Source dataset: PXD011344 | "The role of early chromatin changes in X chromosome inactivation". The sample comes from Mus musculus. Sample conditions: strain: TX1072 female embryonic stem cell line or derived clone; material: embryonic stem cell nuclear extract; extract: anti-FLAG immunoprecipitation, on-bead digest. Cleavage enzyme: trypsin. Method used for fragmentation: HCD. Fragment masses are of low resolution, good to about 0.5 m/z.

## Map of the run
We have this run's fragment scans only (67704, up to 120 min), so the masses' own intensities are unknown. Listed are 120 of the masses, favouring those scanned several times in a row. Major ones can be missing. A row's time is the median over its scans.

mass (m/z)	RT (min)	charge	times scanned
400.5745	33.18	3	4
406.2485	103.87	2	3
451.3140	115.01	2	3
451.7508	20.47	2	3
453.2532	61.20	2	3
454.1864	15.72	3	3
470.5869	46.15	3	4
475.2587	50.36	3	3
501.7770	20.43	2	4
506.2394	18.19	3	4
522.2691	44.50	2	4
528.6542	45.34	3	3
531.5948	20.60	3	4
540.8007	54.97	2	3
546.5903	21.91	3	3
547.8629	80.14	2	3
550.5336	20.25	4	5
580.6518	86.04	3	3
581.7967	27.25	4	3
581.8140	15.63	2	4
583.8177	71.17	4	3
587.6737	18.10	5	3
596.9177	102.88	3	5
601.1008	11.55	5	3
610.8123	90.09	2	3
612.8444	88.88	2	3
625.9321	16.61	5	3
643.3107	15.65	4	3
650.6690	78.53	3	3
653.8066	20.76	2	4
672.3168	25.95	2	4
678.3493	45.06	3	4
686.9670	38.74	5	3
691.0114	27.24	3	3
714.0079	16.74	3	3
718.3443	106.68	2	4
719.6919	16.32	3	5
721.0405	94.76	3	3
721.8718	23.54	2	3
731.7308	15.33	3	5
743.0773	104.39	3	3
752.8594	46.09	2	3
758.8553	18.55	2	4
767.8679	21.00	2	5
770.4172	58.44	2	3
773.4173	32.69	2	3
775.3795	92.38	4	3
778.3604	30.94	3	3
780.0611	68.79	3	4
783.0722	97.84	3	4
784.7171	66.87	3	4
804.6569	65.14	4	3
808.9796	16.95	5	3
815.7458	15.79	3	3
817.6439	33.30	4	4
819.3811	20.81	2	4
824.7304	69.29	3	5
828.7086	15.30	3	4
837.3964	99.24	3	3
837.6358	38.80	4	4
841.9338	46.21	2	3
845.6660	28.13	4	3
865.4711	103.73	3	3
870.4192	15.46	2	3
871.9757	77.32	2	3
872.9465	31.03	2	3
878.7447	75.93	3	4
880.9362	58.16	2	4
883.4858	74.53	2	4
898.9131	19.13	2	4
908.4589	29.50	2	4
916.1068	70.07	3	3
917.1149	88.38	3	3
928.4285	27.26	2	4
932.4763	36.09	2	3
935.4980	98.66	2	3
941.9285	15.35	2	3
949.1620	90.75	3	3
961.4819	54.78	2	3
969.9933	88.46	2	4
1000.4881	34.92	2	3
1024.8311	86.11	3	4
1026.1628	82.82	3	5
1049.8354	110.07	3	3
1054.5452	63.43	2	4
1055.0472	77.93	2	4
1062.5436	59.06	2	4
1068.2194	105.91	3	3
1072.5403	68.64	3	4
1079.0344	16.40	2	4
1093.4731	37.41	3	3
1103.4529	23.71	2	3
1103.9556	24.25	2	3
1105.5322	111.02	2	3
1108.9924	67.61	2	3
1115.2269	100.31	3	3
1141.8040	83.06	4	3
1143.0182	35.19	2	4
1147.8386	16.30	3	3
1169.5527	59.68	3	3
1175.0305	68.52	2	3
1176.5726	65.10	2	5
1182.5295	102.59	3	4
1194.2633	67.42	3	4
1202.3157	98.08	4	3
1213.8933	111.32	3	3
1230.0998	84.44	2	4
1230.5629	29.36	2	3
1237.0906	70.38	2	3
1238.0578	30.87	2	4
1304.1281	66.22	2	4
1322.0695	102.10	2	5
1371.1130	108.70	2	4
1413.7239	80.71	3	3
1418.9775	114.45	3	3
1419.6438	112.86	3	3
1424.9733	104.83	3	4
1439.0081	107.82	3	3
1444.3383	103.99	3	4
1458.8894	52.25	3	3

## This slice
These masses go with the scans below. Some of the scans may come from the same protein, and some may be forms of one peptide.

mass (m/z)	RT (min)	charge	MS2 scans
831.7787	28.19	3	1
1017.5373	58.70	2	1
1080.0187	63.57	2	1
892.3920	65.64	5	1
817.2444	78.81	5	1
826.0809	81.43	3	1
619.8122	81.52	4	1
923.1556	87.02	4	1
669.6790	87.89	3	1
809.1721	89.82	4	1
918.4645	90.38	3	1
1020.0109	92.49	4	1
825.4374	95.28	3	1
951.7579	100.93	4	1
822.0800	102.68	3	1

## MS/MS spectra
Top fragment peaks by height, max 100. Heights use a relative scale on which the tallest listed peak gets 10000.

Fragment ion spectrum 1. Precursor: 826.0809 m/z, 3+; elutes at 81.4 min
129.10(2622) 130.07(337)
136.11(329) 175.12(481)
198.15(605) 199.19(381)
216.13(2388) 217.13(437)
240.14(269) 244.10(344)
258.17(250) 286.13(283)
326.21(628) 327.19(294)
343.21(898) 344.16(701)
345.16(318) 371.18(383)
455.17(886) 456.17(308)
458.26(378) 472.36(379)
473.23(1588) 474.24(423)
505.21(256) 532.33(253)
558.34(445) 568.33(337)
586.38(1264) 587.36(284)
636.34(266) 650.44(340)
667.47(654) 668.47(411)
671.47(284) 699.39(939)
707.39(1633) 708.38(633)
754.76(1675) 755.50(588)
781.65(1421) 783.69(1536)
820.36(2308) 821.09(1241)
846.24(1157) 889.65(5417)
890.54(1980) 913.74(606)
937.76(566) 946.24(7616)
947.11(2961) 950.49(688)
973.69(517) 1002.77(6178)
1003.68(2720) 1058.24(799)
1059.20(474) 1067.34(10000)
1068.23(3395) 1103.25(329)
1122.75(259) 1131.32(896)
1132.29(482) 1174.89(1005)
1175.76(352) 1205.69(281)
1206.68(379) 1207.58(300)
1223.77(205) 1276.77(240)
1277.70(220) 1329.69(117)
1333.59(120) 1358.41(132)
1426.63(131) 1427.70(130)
Proposed sequence: GASKEILSEVERNLQDAMQVCR
Conf.: 99%
Alternatives: n/a
Ions assigned: {"y1": 175.12, "y4": 505.21, "y5": 636.34, "y6": 707.39, "y8": 950.49, "y9^2": 532.33, "y11": 1333.59, "y11^2": 667.47, "y13^2": 781.65, "y14^2": 846.24, "y15^2": 889.65, "y16^2": 946.24, "y17^2": 1002.77, "y18^2": 1067.34, "y19^2": 1131.32, "y20^2": 1174.89, "y20^3": 783.69, "b2": 129.10, "b3": 216.13, "b5": 473.23, "b6": 586.38, "b7": 699.39, "b9^2": 458.26, "b12^2": 650.44, "b3-H2O": 198.15, "b4-H2O": 326.21, "b5-H2O": 455.17, "b6-H2O": 568.33, "a7": 671.47, "y19^3 or b14-H2O^2": 754.76, "p-H2O^3": 820.36, "b5 13C": 474.24, "b6 13C": 587.36, "y6 13C": 708.38}

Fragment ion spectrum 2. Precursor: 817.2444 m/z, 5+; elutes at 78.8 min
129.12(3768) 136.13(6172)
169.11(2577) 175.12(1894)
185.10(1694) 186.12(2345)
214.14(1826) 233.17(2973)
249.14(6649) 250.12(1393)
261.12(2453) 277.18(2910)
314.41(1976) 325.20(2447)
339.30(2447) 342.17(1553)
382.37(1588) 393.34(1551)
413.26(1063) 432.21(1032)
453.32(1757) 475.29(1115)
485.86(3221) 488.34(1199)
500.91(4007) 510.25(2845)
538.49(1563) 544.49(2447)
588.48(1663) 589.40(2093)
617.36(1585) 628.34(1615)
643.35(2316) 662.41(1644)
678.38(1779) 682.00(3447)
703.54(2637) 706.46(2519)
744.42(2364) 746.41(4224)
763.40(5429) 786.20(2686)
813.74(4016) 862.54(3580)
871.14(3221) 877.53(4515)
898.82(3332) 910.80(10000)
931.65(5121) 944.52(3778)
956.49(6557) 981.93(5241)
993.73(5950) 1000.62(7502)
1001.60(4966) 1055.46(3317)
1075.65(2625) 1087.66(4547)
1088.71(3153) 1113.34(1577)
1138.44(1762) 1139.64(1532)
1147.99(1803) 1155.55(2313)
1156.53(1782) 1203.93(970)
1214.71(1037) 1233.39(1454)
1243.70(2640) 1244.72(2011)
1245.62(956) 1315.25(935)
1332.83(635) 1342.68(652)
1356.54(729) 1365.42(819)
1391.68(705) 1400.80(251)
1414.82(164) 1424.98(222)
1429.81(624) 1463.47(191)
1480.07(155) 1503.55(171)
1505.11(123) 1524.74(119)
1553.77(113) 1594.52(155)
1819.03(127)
Proposed sequence: YIPVQQGPVGVNVTYGGDHIPKSPFSVGVSPSLDLSKIK at M+2
Conf.: 90%
Alternatives: n/a
Ions assigned: {"y4": 475.29, "y5": 588.48, "y6": 703.54, "y9": 1000.62, "y9^2": 500.91, "y10": 1087.66, "y10^2": 544.49, "y12": 1243.70, "y13": 1342.68, "y14": 1429.81, "y19^2": 993.73, "y21^3": 746.41, "y24^2": 1233.39, "y26^2": 1365.42, "y26^3": 910.80, "y28^3": 981.93, "b2": 277.18, "b7": 786.20, "b11": 1138.44, "y1-H2O": 129.12, "a2": 249.14, "a14": 1424.98, "Imm-Y": 136.13, "y9 13C": 1001.60, "y10 13C": 1088.71, "b11 13C": 1139.64, "y12 13C": 1244.72}

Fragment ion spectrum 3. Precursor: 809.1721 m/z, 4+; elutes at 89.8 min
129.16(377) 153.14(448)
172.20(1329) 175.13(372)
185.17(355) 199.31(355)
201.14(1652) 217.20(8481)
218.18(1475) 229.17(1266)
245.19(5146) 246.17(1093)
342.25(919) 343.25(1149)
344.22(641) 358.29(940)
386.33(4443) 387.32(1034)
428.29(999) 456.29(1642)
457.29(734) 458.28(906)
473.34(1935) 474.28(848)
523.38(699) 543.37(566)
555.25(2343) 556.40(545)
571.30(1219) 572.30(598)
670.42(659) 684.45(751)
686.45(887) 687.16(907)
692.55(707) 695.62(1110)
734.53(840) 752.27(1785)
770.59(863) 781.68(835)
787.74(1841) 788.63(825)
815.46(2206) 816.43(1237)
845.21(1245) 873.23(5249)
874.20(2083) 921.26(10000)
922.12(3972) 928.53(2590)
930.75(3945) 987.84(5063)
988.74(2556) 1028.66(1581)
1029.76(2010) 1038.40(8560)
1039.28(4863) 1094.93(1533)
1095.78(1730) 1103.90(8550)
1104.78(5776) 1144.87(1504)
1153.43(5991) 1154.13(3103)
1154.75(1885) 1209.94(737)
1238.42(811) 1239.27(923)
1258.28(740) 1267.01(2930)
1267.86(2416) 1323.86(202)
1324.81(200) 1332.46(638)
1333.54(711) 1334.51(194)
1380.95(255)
Proposed sequence: MLLDPMGGIVMTNDGNAILREIQVQHPAAK at M+1
Conf.: 45%
Alternatives: MLLDPMGGIVMTNDGNAILREIQVQ(deam)HPAAK, probability 15%; MLLDPMGGIVMTNDGNAILREIQ(deam)VQHPAAK, probability 10%; MLLDPMGGIVMTNDGN(deam)AILREIQVQHPAAK, probability 10%
Ions assigned (best match): {"y2": 218.18, "y4": 386.33, "y5": 523.38, "y12^2": 695.62, "y13^2": 752.27, "y14^2": 787.74, "y16^2": 873.23, "y17^2": 930.75, "y18^2": 987.84, "y19^2": 1038.40, "y19^3": 692.55, "y20^2": 1103.90, "y21^2": 1153.43, "y22^2": 1209.94, "y23^2": 1238.42, "y24^2": 1267.01, "y25^2": 1332.46, "y26^2": 1380.95, "y26^3": 921.26, "b2": 245.19, "b3": 358.29, "b4": 473.34, "b8": 815.46, "b9": 928.53, "y1-H2O": 129.16, "y2-NH3": 201.14, "a2": 217.20, "y4 13C": 387.32, "b4 13C": 474.28, "b8 13C": 816.43}

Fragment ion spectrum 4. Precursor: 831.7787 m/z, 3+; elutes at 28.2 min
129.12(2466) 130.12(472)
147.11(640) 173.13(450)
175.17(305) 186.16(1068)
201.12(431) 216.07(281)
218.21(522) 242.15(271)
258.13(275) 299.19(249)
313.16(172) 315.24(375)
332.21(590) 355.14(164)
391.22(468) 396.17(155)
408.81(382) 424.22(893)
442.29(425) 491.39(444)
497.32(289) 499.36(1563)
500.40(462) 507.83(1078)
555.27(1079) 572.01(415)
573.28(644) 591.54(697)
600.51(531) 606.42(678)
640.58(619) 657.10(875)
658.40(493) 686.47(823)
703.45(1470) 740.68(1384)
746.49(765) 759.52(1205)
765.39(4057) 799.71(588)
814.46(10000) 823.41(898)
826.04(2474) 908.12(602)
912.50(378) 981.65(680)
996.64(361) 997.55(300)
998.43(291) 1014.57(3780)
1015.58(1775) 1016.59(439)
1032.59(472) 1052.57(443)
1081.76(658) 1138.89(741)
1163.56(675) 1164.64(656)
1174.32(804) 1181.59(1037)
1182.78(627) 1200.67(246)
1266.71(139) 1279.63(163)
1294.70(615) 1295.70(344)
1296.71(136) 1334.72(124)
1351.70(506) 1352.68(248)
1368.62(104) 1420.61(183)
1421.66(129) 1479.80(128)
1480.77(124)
Proposed sequence: AEGPGLNRTGVELGKPTHFTVNAK
Conf.: 99%
Alternatives: n/a
Ions assigned: {"y1": 147.11, "y2": 218.21, "y3": 332.21, "y7^2": 408.81, "y9": 1014.57, "y9^2": 507.83, "y10^2": 572.01, "y11^2": 600.51, "y12^2": 657.10, "y15^2": 799.71, "y22^3": 765.39, "b3": 258.13, "b4": 355.14, "b11": 1052.57, "b12": 1181.59, "b13": 1294.70, "b14": 1351.70, "b15": 1479.80, "b15^2": 740.68, "b18^2": 908.12, "b19^2": 981.65, "b21^2": 1081.76, "b23^2": 1174.32, "y1-H2O": 129.12, "y3-NH3": 315.24, "y9-H2O": 996.64, "b12-H2O": 1163.56, "a2": 173.13, "a6": 497.32, "p-H2O^3": 826.04, "y9 13C": 1015.58, "b12 13C": 1182.78, "b13 13C": 1295.70, "b14 13C": 1352.68, "b15 13C": 1480.77}

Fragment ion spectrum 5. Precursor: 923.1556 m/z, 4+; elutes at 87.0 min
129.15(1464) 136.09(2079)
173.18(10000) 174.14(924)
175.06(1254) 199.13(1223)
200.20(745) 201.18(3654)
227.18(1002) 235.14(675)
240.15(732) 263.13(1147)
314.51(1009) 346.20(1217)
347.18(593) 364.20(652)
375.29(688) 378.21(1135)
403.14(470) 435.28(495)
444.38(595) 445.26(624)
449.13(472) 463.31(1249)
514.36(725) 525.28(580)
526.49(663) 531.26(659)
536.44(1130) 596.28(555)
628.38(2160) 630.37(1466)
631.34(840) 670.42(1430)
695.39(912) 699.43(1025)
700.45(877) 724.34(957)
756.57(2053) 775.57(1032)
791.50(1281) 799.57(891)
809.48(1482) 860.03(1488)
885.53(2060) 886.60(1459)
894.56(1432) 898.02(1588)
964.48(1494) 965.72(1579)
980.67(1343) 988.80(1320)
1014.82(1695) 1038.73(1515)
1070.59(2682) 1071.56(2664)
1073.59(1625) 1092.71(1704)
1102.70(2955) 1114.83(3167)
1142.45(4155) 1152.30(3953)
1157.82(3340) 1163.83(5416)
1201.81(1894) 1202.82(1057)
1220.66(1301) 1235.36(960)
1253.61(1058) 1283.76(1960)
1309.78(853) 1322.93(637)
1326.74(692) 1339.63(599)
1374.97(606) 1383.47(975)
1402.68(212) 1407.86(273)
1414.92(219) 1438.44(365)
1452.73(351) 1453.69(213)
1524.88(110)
Proposed sequence: (pyro)-QVESSDSDSDSDGAK(me)EQSAEEPASAGGRTEGAERPR
Conf.: 35%
Alternatives: n/a
Ions assigned: {"y1": 175.06, "y5": 628.38, "y9^2": 536.44, "y14": 1414.92, "y15^2": 756.57, "y17^2": 885.53, "y19^2": 964.48, "y22^2": 1163.83, "b5": 514.36, "b12": 1235.36, "y13-NH3": 1326.74}

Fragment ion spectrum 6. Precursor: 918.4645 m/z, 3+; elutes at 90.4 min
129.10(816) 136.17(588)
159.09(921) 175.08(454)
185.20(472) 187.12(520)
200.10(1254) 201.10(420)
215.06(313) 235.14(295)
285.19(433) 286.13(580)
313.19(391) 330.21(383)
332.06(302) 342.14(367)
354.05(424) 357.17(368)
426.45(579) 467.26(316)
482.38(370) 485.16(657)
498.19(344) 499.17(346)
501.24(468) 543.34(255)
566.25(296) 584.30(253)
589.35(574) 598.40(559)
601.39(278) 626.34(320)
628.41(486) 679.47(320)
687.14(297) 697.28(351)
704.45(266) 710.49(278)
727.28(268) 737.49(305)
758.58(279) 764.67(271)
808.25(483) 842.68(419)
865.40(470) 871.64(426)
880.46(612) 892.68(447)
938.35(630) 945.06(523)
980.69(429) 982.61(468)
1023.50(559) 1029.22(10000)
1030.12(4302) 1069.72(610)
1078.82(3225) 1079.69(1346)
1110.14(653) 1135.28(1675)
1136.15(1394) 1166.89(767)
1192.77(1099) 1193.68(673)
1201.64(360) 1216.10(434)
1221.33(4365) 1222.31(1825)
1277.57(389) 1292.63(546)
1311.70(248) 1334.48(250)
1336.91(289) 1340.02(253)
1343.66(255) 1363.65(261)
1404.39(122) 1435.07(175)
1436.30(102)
Proposed sequence: GAALGDLVPSRPPSFSPCPAEDLFPGR
Conf.: 99%
Alternatives: n/a
Ions assigned: {"y1": 175.08, "y5": 589.35, "y6": 704.45, "y9^2": 501.24, "y11": 1201.64, "y18^2": 980.69, "y19^2": 1029.22, "y20^2": 1078.82, "y21^2": 1135.28, "y22^2": 1192.77, "y23^2": 1221.33, "y24^2": 1277.57, "b2": 129.10, "b3": 200.10, "b4": 313.19, "b6": 485.16, "b7": 598.40, "b6-H2O": 467.26, "b8-H2O": 679.47, "a4": 285.19}

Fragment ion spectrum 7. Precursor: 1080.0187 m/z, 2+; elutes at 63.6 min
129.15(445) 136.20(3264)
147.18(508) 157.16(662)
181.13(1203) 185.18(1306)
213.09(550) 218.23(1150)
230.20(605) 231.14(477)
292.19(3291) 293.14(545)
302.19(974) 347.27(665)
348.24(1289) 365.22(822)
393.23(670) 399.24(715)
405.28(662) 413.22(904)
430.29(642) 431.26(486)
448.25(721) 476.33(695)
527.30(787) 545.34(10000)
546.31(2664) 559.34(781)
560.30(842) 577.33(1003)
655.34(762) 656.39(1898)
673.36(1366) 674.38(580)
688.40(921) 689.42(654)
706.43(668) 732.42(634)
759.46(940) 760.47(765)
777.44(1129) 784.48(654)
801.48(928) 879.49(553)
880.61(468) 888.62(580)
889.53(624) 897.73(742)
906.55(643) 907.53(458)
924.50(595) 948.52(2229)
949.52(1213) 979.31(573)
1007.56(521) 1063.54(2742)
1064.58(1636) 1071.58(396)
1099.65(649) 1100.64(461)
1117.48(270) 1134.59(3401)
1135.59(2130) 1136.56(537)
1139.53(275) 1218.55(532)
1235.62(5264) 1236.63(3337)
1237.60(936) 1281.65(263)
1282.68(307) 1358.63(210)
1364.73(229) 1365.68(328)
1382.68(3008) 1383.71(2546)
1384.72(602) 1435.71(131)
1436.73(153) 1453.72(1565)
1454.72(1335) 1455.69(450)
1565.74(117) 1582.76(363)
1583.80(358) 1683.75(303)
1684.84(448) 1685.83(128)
Proposed sequence: ALYQTEAFTADFQQPTEAK
Conf.: 99%
Alternatives: n/a
Ions assigned: {"y1": 147.18, "y2": 218.23, "y3": 347.27, "y5": 545.34, "y6": 673.36, "y7": 801.48, "y8": 948.52, "y9": 1063.54, "y10": 1134.59, "y11": 1235.62, "y12": 1382.68, "y13": 1453.72, "y14": 1582.76, "b2": 185.18, "b3": 348.24, "b4": 476.33, "b5": 577.33, "b6": 706.43, "b7": 777.44, "b8": 924.50, "b12": 1358.63, "y1-H2O": 129.15, "y4-H2O": 430.29, "y5-H2O": 527.30, "y6-H2O": 655.34, "y6-NH3": 656.39, "y7-NH3": 784.48, "y10-NH3": 1117.48, "y11-NH3": 1218.55, "y12-H2O": 1364.73, "y12-NH3": 1365.68, "y13-H2O": 1435.71, "y13-NH3": 1436.73, "y14-NH3": 1565.74, "b5-H2O": 559.34, "b5-NH3": 560.30, "b6-H2O": 688.40, "b7-H2O": 759.46, "b9-H2O": 1007.56, "a2": 157.16, "Imm-Y": 136.20, "y5 13C": 546.31, "y6 13C": 674.38, "y8 13C": 949.52, "y9 13C": 1064.58, "y10 13C": 1135.59, "y11 13C": 1236.63, "y12 13C": 1383.71, "y13 13C": 1454.72, "y14 13C": 1583.80}

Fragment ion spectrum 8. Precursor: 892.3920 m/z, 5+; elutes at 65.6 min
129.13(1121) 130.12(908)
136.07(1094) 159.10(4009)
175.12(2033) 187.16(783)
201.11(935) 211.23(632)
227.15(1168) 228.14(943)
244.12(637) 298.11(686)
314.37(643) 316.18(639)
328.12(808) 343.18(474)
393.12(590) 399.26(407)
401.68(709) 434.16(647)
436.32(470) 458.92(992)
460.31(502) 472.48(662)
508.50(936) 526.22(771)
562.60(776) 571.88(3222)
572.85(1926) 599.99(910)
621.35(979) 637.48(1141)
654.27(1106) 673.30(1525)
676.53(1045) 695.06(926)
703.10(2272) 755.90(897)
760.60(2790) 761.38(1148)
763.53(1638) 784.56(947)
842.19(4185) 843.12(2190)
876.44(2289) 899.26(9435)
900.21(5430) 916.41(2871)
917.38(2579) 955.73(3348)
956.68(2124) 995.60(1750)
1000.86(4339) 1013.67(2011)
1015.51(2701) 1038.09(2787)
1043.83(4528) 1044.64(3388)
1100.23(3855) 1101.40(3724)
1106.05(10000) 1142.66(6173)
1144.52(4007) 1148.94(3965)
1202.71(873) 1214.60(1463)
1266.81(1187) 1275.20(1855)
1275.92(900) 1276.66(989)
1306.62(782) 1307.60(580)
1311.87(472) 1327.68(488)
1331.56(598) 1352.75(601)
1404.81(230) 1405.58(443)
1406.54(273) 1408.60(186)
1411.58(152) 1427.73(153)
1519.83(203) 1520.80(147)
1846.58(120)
Proposed sequence: TPESEEENVEWETNRDDSDNGDINYDYVHELSLEMKR
Conf.: 99%
Alternatives: n/a
Ions assigned: {"y1": 175.12, "y3": 434.16, "y5": 676.53, "y6": 763.53, "y7": 876.44, "y9": 1142.66, "y9^2": 571.88, "y10^2": 621.35, "y11": 1404.81, "y11^2": 703.10, "y12": 1519.83, "y12^2": 760.60, "y13^2": 842.19, "y14^2": 899.26, "y15^2": 955.73, "y25^3": 1000.86, "y26^3": 1043.83, "y28^3": 1148.94, "b3": 328.12, "b6": 673.30, "b7^2": 401.68, "b8": 916.41, "b8^2": 458.92, "b9": 1015.51, "b9^2": 508.50, "b10": 1144.52, "b22^2": 1275.20, "b23^2": 1331.56, "b5-H2O": 526.22, "Imm-Y": 136.07, "Imm-W": 159.10, "y12 13C": 1520.80}

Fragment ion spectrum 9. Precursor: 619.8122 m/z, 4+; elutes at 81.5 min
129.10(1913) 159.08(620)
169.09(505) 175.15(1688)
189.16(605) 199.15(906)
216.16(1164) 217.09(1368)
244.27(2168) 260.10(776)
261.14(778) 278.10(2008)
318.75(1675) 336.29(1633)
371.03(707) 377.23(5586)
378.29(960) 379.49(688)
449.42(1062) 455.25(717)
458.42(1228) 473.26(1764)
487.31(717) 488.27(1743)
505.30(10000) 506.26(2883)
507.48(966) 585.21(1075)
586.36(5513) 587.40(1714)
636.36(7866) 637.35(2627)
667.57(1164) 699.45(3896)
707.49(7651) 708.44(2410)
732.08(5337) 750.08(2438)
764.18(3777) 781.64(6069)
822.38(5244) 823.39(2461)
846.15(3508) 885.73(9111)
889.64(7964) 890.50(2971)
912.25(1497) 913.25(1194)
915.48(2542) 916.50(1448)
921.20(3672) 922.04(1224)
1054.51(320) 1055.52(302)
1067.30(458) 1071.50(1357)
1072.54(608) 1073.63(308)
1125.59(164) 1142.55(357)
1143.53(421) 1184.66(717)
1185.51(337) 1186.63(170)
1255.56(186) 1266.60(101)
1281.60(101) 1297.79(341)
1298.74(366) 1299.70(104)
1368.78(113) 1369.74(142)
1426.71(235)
Same neutral mass as scan 1, in a different charge state and at about the same time. The peaks in common include that scan's y1, y4, y5, y11^2, y13^2, y14^2, y15^2 and y18^2.
Proposed sequence: GASKEILSEVERNLQDAMQVCR
Conf.: 99%
Alternatives: n/a
Ions assigned: {"y1": 175.15, "y2": 278.10, "y3": 377.23, "y3^2": 189.16, "y4": 505.30, "y5": 636.36, "y5^2": 318.75, "y7": 822.38, "y11^2": 667.57, "y12^2": 732.08, "y13^2": 781.64, "y14^2": 846.15, "y15^2": 889.64, "y18^2": 1067.30, "b2": 129.10, "b3": 216.16, "b5": 473.26, "b6": 586.36, "b7": 699.45, "b9": 915.48, "b9^2": 458.42, "b11": 1143.53, "b12": 1299.70, "b14^2": 764.18, "b16^2": 885.73, "b17^2": 921.20, "y2-H2O": 260.10, "y2-NH3": 261.14, "y4-H2O": 487.31, "b3-NH3": 199.15, "b5-H2O": 455.25, "b9-H2O^2": 449.42, "b11-H2O": 1125.59, "b17-H2O^2": 912.25, "b21-H2O^2": 1142.55, "y4-NH3 or y12^3": 488.27, "b13^2 or y6": 707.49, "y3 13C": 378.29, "y4 13C": 506.26, "b6 13C": 587.40, "y5 13C": 637.35, "y7 13C": 823.39, "b9 13C": 916.50}

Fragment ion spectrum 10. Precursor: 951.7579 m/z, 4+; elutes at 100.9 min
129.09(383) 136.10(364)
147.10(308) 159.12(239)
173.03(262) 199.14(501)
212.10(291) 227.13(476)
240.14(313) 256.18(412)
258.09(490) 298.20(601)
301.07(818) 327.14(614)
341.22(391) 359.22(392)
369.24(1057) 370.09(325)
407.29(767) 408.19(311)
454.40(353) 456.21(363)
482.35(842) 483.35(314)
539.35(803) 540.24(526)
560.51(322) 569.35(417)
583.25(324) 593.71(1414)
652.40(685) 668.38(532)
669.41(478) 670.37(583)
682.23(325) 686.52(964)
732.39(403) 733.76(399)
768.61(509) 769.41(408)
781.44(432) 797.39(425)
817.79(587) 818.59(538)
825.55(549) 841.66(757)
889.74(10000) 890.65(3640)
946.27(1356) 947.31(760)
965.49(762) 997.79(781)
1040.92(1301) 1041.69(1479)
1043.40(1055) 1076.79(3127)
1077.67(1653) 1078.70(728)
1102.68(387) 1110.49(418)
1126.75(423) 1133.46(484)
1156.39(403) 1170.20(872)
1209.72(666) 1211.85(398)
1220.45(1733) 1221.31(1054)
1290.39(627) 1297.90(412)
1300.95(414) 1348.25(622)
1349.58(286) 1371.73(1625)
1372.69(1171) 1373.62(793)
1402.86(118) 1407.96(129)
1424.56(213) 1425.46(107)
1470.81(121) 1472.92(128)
Proposed sequence: LIAALSTPSQQVQESVASCLPPLVPAVKEDAGGMIQR
Conf.: 90%
Alternatives: n/a
Ions assigned: {"y7": 732.39, "y13": 1371.73, "y13^2": 686.52, "y14": 1470.81, "y17^2": 889.74, "y18^2": 946.27, "y19^2": 997.79, "y20^2": 1040.92, "y21^2": 1076.79, "b2": 227.13, "b3": 298.20, "b4": 369.24, "b5": 482.35, "b6": 569.35, "b7": 670.37, "b11": 1110.49, "b12": 1209.72, "b7-H2O": 652.40, "a2": 199.14, "b4 13C": 370.09, "b5 13C": 483.35, "y13 13C": 1372.69}

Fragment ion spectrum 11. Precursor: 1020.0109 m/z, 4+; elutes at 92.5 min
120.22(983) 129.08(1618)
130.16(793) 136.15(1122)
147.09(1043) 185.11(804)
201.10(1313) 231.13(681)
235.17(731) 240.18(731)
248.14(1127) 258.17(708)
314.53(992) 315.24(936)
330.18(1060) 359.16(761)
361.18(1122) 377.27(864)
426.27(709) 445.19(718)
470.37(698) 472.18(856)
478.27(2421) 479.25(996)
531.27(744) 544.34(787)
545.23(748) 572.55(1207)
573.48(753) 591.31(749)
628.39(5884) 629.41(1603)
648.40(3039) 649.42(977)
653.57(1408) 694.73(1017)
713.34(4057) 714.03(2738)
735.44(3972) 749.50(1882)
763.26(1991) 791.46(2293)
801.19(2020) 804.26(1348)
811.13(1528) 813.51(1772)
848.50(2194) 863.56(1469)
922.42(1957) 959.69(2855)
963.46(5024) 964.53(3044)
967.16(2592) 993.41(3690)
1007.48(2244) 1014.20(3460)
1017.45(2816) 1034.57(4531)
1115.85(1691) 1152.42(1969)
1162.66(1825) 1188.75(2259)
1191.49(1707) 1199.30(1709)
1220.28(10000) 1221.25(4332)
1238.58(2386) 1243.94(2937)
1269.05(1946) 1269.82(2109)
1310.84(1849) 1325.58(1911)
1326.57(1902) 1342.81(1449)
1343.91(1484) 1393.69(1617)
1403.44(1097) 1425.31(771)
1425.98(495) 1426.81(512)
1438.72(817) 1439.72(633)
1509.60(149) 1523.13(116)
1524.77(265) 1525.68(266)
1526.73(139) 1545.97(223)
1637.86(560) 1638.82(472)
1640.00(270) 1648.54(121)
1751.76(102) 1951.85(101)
Proposed sequence: FSIASNYRLEEDVLPEM(ox)GIKEVFTEQADLSGITETK at M+1
Conf.: 95%
Alternatives: n/a
Ions assigned: {"y1": 147.09, "y2": 248.14, "y3": 377.27, "y4": 478.27, "y6": 648.40, "y7": 735.44, "y8": 848.50, "y9": 963.46, "y10": 1034.57, "y11": 1162.66, "y33^3": 1243.94, "b2": 235.17, "b8^2": 470.37, "b12^2": 713.34, "b13": 1524.77, "b14": 1637.86, "b22^2": 1269.05, "b23^2": 1342.81, "y1-H2O": 129.08, "y2-NH3": 231.13, "y3-H2O": 359.16, "y10-NH3": 1017.45, "b3-H2O": 330.18, "b8-NH3": 922.42, "y22^2 or y32^3": 1220.28, "Imm-Y": 136.15, "y4 13C": 479.25, "y6 13C": 649.42, "y9 13C": 964.53, "b13 13C": 1525.68}

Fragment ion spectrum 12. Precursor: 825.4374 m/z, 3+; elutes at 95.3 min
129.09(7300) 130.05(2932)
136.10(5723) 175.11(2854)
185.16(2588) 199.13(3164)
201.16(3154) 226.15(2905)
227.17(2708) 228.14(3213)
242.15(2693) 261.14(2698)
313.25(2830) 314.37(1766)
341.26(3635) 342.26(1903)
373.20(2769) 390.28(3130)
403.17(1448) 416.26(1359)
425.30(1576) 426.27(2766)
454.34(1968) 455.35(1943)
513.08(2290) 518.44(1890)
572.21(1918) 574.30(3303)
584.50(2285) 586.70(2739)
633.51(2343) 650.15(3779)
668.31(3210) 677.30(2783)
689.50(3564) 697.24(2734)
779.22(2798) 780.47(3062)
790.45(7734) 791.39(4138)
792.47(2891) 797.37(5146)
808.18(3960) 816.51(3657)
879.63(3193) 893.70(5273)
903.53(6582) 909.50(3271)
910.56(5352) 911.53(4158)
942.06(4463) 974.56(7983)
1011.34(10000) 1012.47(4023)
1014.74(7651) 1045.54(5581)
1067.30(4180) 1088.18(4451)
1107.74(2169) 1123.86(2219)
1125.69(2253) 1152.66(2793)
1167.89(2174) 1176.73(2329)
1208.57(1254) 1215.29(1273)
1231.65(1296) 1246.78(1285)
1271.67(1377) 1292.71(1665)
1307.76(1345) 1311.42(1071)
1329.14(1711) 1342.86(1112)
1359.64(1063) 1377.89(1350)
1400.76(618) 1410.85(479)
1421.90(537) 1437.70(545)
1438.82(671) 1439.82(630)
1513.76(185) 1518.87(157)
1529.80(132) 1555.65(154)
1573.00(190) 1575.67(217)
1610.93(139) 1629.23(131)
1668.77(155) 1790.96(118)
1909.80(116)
Proposed sequence: GLGILSLKQQEMMAALTDAIQDK
Conf.: 99%
Alternatives: n/a
Ions assigned: {"y3": 390.28, "y5": 574.30, "y6": 689.50, "y7": 790.45, "y8": 903.53, "y9": 974.56, "y10": 1045.54, "y11": 1176.73, "y12": 1307.76, "y18^2": 1011.34, "y19^2": 1067.30, "y21^2": 1152.66, "b3": 228.14, "b4": 341.26, "b5": 454.34, "b9": 910.56, "b11^2": 584.50, "b12^2": 650.15, "b17^2": 893.70, "y1-H2O": 129.09, "y3-NH3": 373.20, "b18-H2O^2": 942.06, "a4": 313.25, "y7 13C": 791.39}

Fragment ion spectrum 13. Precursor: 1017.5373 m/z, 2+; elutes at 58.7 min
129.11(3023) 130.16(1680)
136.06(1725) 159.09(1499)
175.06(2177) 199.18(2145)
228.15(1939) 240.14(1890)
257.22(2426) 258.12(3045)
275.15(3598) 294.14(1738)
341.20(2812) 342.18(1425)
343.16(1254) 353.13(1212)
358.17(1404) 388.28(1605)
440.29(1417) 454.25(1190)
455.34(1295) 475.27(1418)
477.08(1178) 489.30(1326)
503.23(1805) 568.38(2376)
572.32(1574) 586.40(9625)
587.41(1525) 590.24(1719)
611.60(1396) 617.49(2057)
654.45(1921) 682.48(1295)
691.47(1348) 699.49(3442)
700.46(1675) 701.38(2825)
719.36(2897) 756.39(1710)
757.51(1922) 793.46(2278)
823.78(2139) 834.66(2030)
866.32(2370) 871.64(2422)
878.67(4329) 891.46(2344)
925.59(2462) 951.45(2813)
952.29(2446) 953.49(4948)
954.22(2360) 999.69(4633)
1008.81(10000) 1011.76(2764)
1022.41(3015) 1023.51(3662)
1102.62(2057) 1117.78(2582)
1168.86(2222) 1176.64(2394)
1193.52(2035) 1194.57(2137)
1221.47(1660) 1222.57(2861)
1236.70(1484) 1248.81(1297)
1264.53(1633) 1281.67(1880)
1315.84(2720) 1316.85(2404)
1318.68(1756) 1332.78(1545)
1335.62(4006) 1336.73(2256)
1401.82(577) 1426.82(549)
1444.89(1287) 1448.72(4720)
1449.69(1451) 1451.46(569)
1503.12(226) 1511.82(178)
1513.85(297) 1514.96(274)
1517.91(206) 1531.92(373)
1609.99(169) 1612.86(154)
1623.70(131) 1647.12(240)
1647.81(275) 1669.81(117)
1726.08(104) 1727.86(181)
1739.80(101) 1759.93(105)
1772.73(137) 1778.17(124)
Proposed sequence: FMSHSEFKDLILPTIQK
Conf.: 99%
Alternatives: n/a
Ions assigned: {"y2": 275.15, "y3": 388.28, "y4": 489.30, "y5": 586.40, "y6": 699.49, "y8": 925.59, "y10": 1168.86, "y11": 1315.84, "y12": 1444.89, "y13": 1531.92, "y15^2": 878.67, "b4": 503.23, "b5": 590.24, "b6": 719.36, "b7": 866.32, "b10": 1222.57, "b11": 1335.62, "b12": 1448.72, "b15": 1759.93, "y1-H2O": 129.11, "y2-H2O": 257.22, "y2-NH3": 258.12, "y5-H2O": 568.38, "y6-NH3": 682.48, "y12-H2O": 1426.82, "y13-H2O": 1513.85, "b5-H2O": 572.32, "b6-H2O": 701.38, "b11-NH3": 1318.68, "a4": 475.27, "a10": 1194.57, "a13": 1517.91, "p-H2O^2": 1008.81, "y5 13C": 587.41, "y6 13C": 700.46, "y11 13C": 1316.85, "b11 13C": 1336.73, "b12 13C": 1449.69, "y13-H2O 13C": 1514.96}

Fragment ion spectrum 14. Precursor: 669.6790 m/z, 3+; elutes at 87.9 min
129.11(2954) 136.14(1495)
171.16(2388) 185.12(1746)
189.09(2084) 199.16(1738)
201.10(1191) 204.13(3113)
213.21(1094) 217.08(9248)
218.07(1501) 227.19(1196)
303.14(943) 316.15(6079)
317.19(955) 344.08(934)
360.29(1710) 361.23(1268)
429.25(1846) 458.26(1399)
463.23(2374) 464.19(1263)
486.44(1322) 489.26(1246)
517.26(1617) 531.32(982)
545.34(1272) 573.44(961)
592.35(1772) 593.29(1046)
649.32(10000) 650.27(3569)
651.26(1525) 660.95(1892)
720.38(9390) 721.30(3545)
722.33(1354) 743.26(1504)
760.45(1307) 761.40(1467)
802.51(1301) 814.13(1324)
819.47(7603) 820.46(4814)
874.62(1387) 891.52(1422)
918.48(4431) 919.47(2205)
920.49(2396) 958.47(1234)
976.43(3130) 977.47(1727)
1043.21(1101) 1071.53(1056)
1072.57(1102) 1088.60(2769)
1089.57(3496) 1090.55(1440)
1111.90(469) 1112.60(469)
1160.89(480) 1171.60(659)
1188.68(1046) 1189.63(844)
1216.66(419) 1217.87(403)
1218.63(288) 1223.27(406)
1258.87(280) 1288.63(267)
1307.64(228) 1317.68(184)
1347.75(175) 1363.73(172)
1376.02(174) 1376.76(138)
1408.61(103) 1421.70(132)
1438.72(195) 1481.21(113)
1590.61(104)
Proposed sequence: SEVLGSAFQGLVVAGECGVGK
Conf.: 99%
Alternatives: n/a
Ions assigned: {"y2": 204.13, "y3": 303.14, "y4": 360.29, "y5": 463.23, "y6": 592.35, "y7": 649.32, "y8": 720.38, "y9": 819.47, "y10": 918.48, "y12": 1088.60, "y13": 1216.66, "y14": 1363.73, "y16^2": 761.40, "b2": 217.08, "b3": 316.15, "b4": 429.25, "b6": 573.44, "b10": 976.43, "b11": 1089.57, "b12": 1188.68, "y1-H2O": 129.11, "b2-H2O": 199.16, "b10-H2O": 958.47, "b11-NH3": 1072.57, "b12-NH3": 1171.60, "a2": 189.09, "a5": 458.26, "a9": 891.52, "b11-H2O or y12-NH3": 1071.53, "y7 13C": 650.27, "y8 13C": 721.30, "y9 13C": 820.46, "b10 13C": 977.47, "b11 13C": 1090.55, "b12 13C": 1189.63}

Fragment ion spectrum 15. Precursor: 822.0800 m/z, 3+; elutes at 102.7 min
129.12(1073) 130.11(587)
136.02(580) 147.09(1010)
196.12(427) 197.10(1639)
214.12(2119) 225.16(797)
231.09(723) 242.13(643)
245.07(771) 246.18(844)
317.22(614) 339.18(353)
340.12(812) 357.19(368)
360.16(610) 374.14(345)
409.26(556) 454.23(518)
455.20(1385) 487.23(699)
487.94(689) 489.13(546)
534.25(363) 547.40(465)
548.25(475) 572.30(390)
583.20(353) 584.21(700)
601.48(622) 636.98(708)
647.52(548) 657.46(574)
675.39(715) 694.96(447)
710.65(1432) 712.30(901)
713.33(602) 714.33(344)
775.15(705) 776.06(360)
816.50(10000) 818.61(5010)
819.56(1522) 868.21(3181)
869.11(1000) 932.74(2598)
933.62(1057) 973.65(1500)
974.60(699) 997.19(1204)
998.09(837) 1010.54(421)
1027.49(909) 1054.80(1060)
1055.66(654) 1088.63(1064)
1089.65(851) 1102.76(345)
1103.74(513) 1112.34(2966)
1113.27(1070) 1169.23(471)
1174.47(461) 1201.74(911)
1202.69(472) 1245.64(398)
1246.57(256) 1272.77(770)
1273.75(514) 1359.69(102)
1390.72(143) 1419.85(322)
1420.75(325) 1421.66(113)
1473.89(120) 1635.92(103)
Proposed sequence: QLDDEEVSEFALDGLKQVMAVK
Conf.: 99%
Alternatives: n/a
Ions assigned: {"y1": 147.09, "y2": 246.18, "y3": 317.22, "y5": 547.40, "y6": 675.39, "y9": 973.65, "y10": 1088.63, "y11": 1201.74, "y11^2": 601.48, "y12": 1272.77, "y12^2": 636.98, "y13": 1419.85, "y13^2": 710.65, "y15": 1635.92, "y15^2": 818.61, "y16^2": 868.21, "y17^2": 932.74, "y18^2": 997.19, "y19^2": 1054.80, "y20^2": 1112.34, "b2": 242.13, "b3": 357.19, "y1-H2O": 129.12, "y6-H2O": 657.46, "b3-H2O": 339.18, "b3-NH3": 340.12, "b4-H2O": 454.23, "b4-NH3": 455.20, "b5-H2O": 583.20, "b5-NH3": 584.21, "b6-H2O": 712.30, "b9-H2O": 1027.49, "b10-H2O": 1174.47, "b11-H2O": 1245.64, "a2": 214.12, "p-H2O^3": 816.50, "y9 13C": 974.60, "y10 13C": 1089.65, "y11 13C": 1202.69, "y12 13C": 1273.75, "y13 13C": 1420.75}

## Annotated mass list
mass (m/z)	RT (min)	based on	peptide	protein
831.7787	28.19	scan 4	AEGPGLNRTGVELGKPTHFTVNAK	Flna
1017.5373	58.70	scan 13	FMSHSEFKDLILPTIQK	Gcn1
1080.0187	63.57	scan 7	ALYQTEAFTADFQQPTEAK	Serpina3k
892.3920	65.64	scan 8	TPESEEENVEWETNRDDSDNGDINYDYVHELSLEMKR	Zc3h13
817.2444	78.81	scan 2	YIPVQQGPVGVNVTYGGDHIPKSPFSVGVSPSLDLSKIK at M+2	Flna
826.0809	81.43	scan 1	GASKEILSEVERNLQDAMQVCR	Cct3
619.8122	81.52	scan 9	GASKEILSEVERNLQDAMQVCR	Cct3
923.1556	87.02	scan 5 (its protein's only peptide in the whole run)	(pyro)-QVESSDSDSDSDGAK(me)EQSAEEPASAGGRTEGAERPR (only a guess)	Gcfc2, if the peptide is right (rests on one peptide)
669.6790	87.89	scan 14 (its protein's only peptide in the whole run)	SEVLGSAFQGLVVAGECGVGK	L1td1 (rests on one peptide)
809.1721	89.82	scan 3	MLLDPMGGIVMTNDGNAILREIQVQHPAAK at M+1 (modification uncertain)	Cct3
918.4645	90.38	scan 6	GAALGDLVPSRPPSFSPCPAEDLFPGR	Lrch4
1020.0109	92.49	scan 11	FSIASNYRLEEDVLPEM(ox)GIKEVFTEQADLSGITETK at M+1	Serpina3k
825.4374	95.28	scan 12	GLGILSLKQQEMMAALTDAIQDK	Gcn1
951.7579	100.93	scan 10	LIAALSTPSQQVQESVASCLPPLVPAVKEDAGGMIQR	Gcn1
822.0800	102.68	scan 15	QLDDEEVSEFALDGLKQVMAVK	Gcn1

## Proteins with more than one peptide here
- Scans 1, 3 and 9: 2 peptides of T-complex protein 1 subunit gamma (Cct3, P80318). These scans cover residues 49-78 and 378-399 of its 545 residues.
- Scans 2 and 4: 2 peptides of Filamin-A (Flna, Q8BTM8). These scans cover residues 877-900 and 937-975 of its 2647 residues.
- Scans 7 and 11: 2 peptides of Serine protease inhibitor A3K (Serpina3k, P07759). These scans cover residues 158-176 and 315-350 of its 418 residues.
- Scans 10, 12, 13 and 15: 4 peptides of Stalled ribosome sensor GCN1 (Gcn1, E9PVA8). These scans cover residues 252-268, 1344-1380, 1407-1429 and 2051-2072 of its 2671 residues.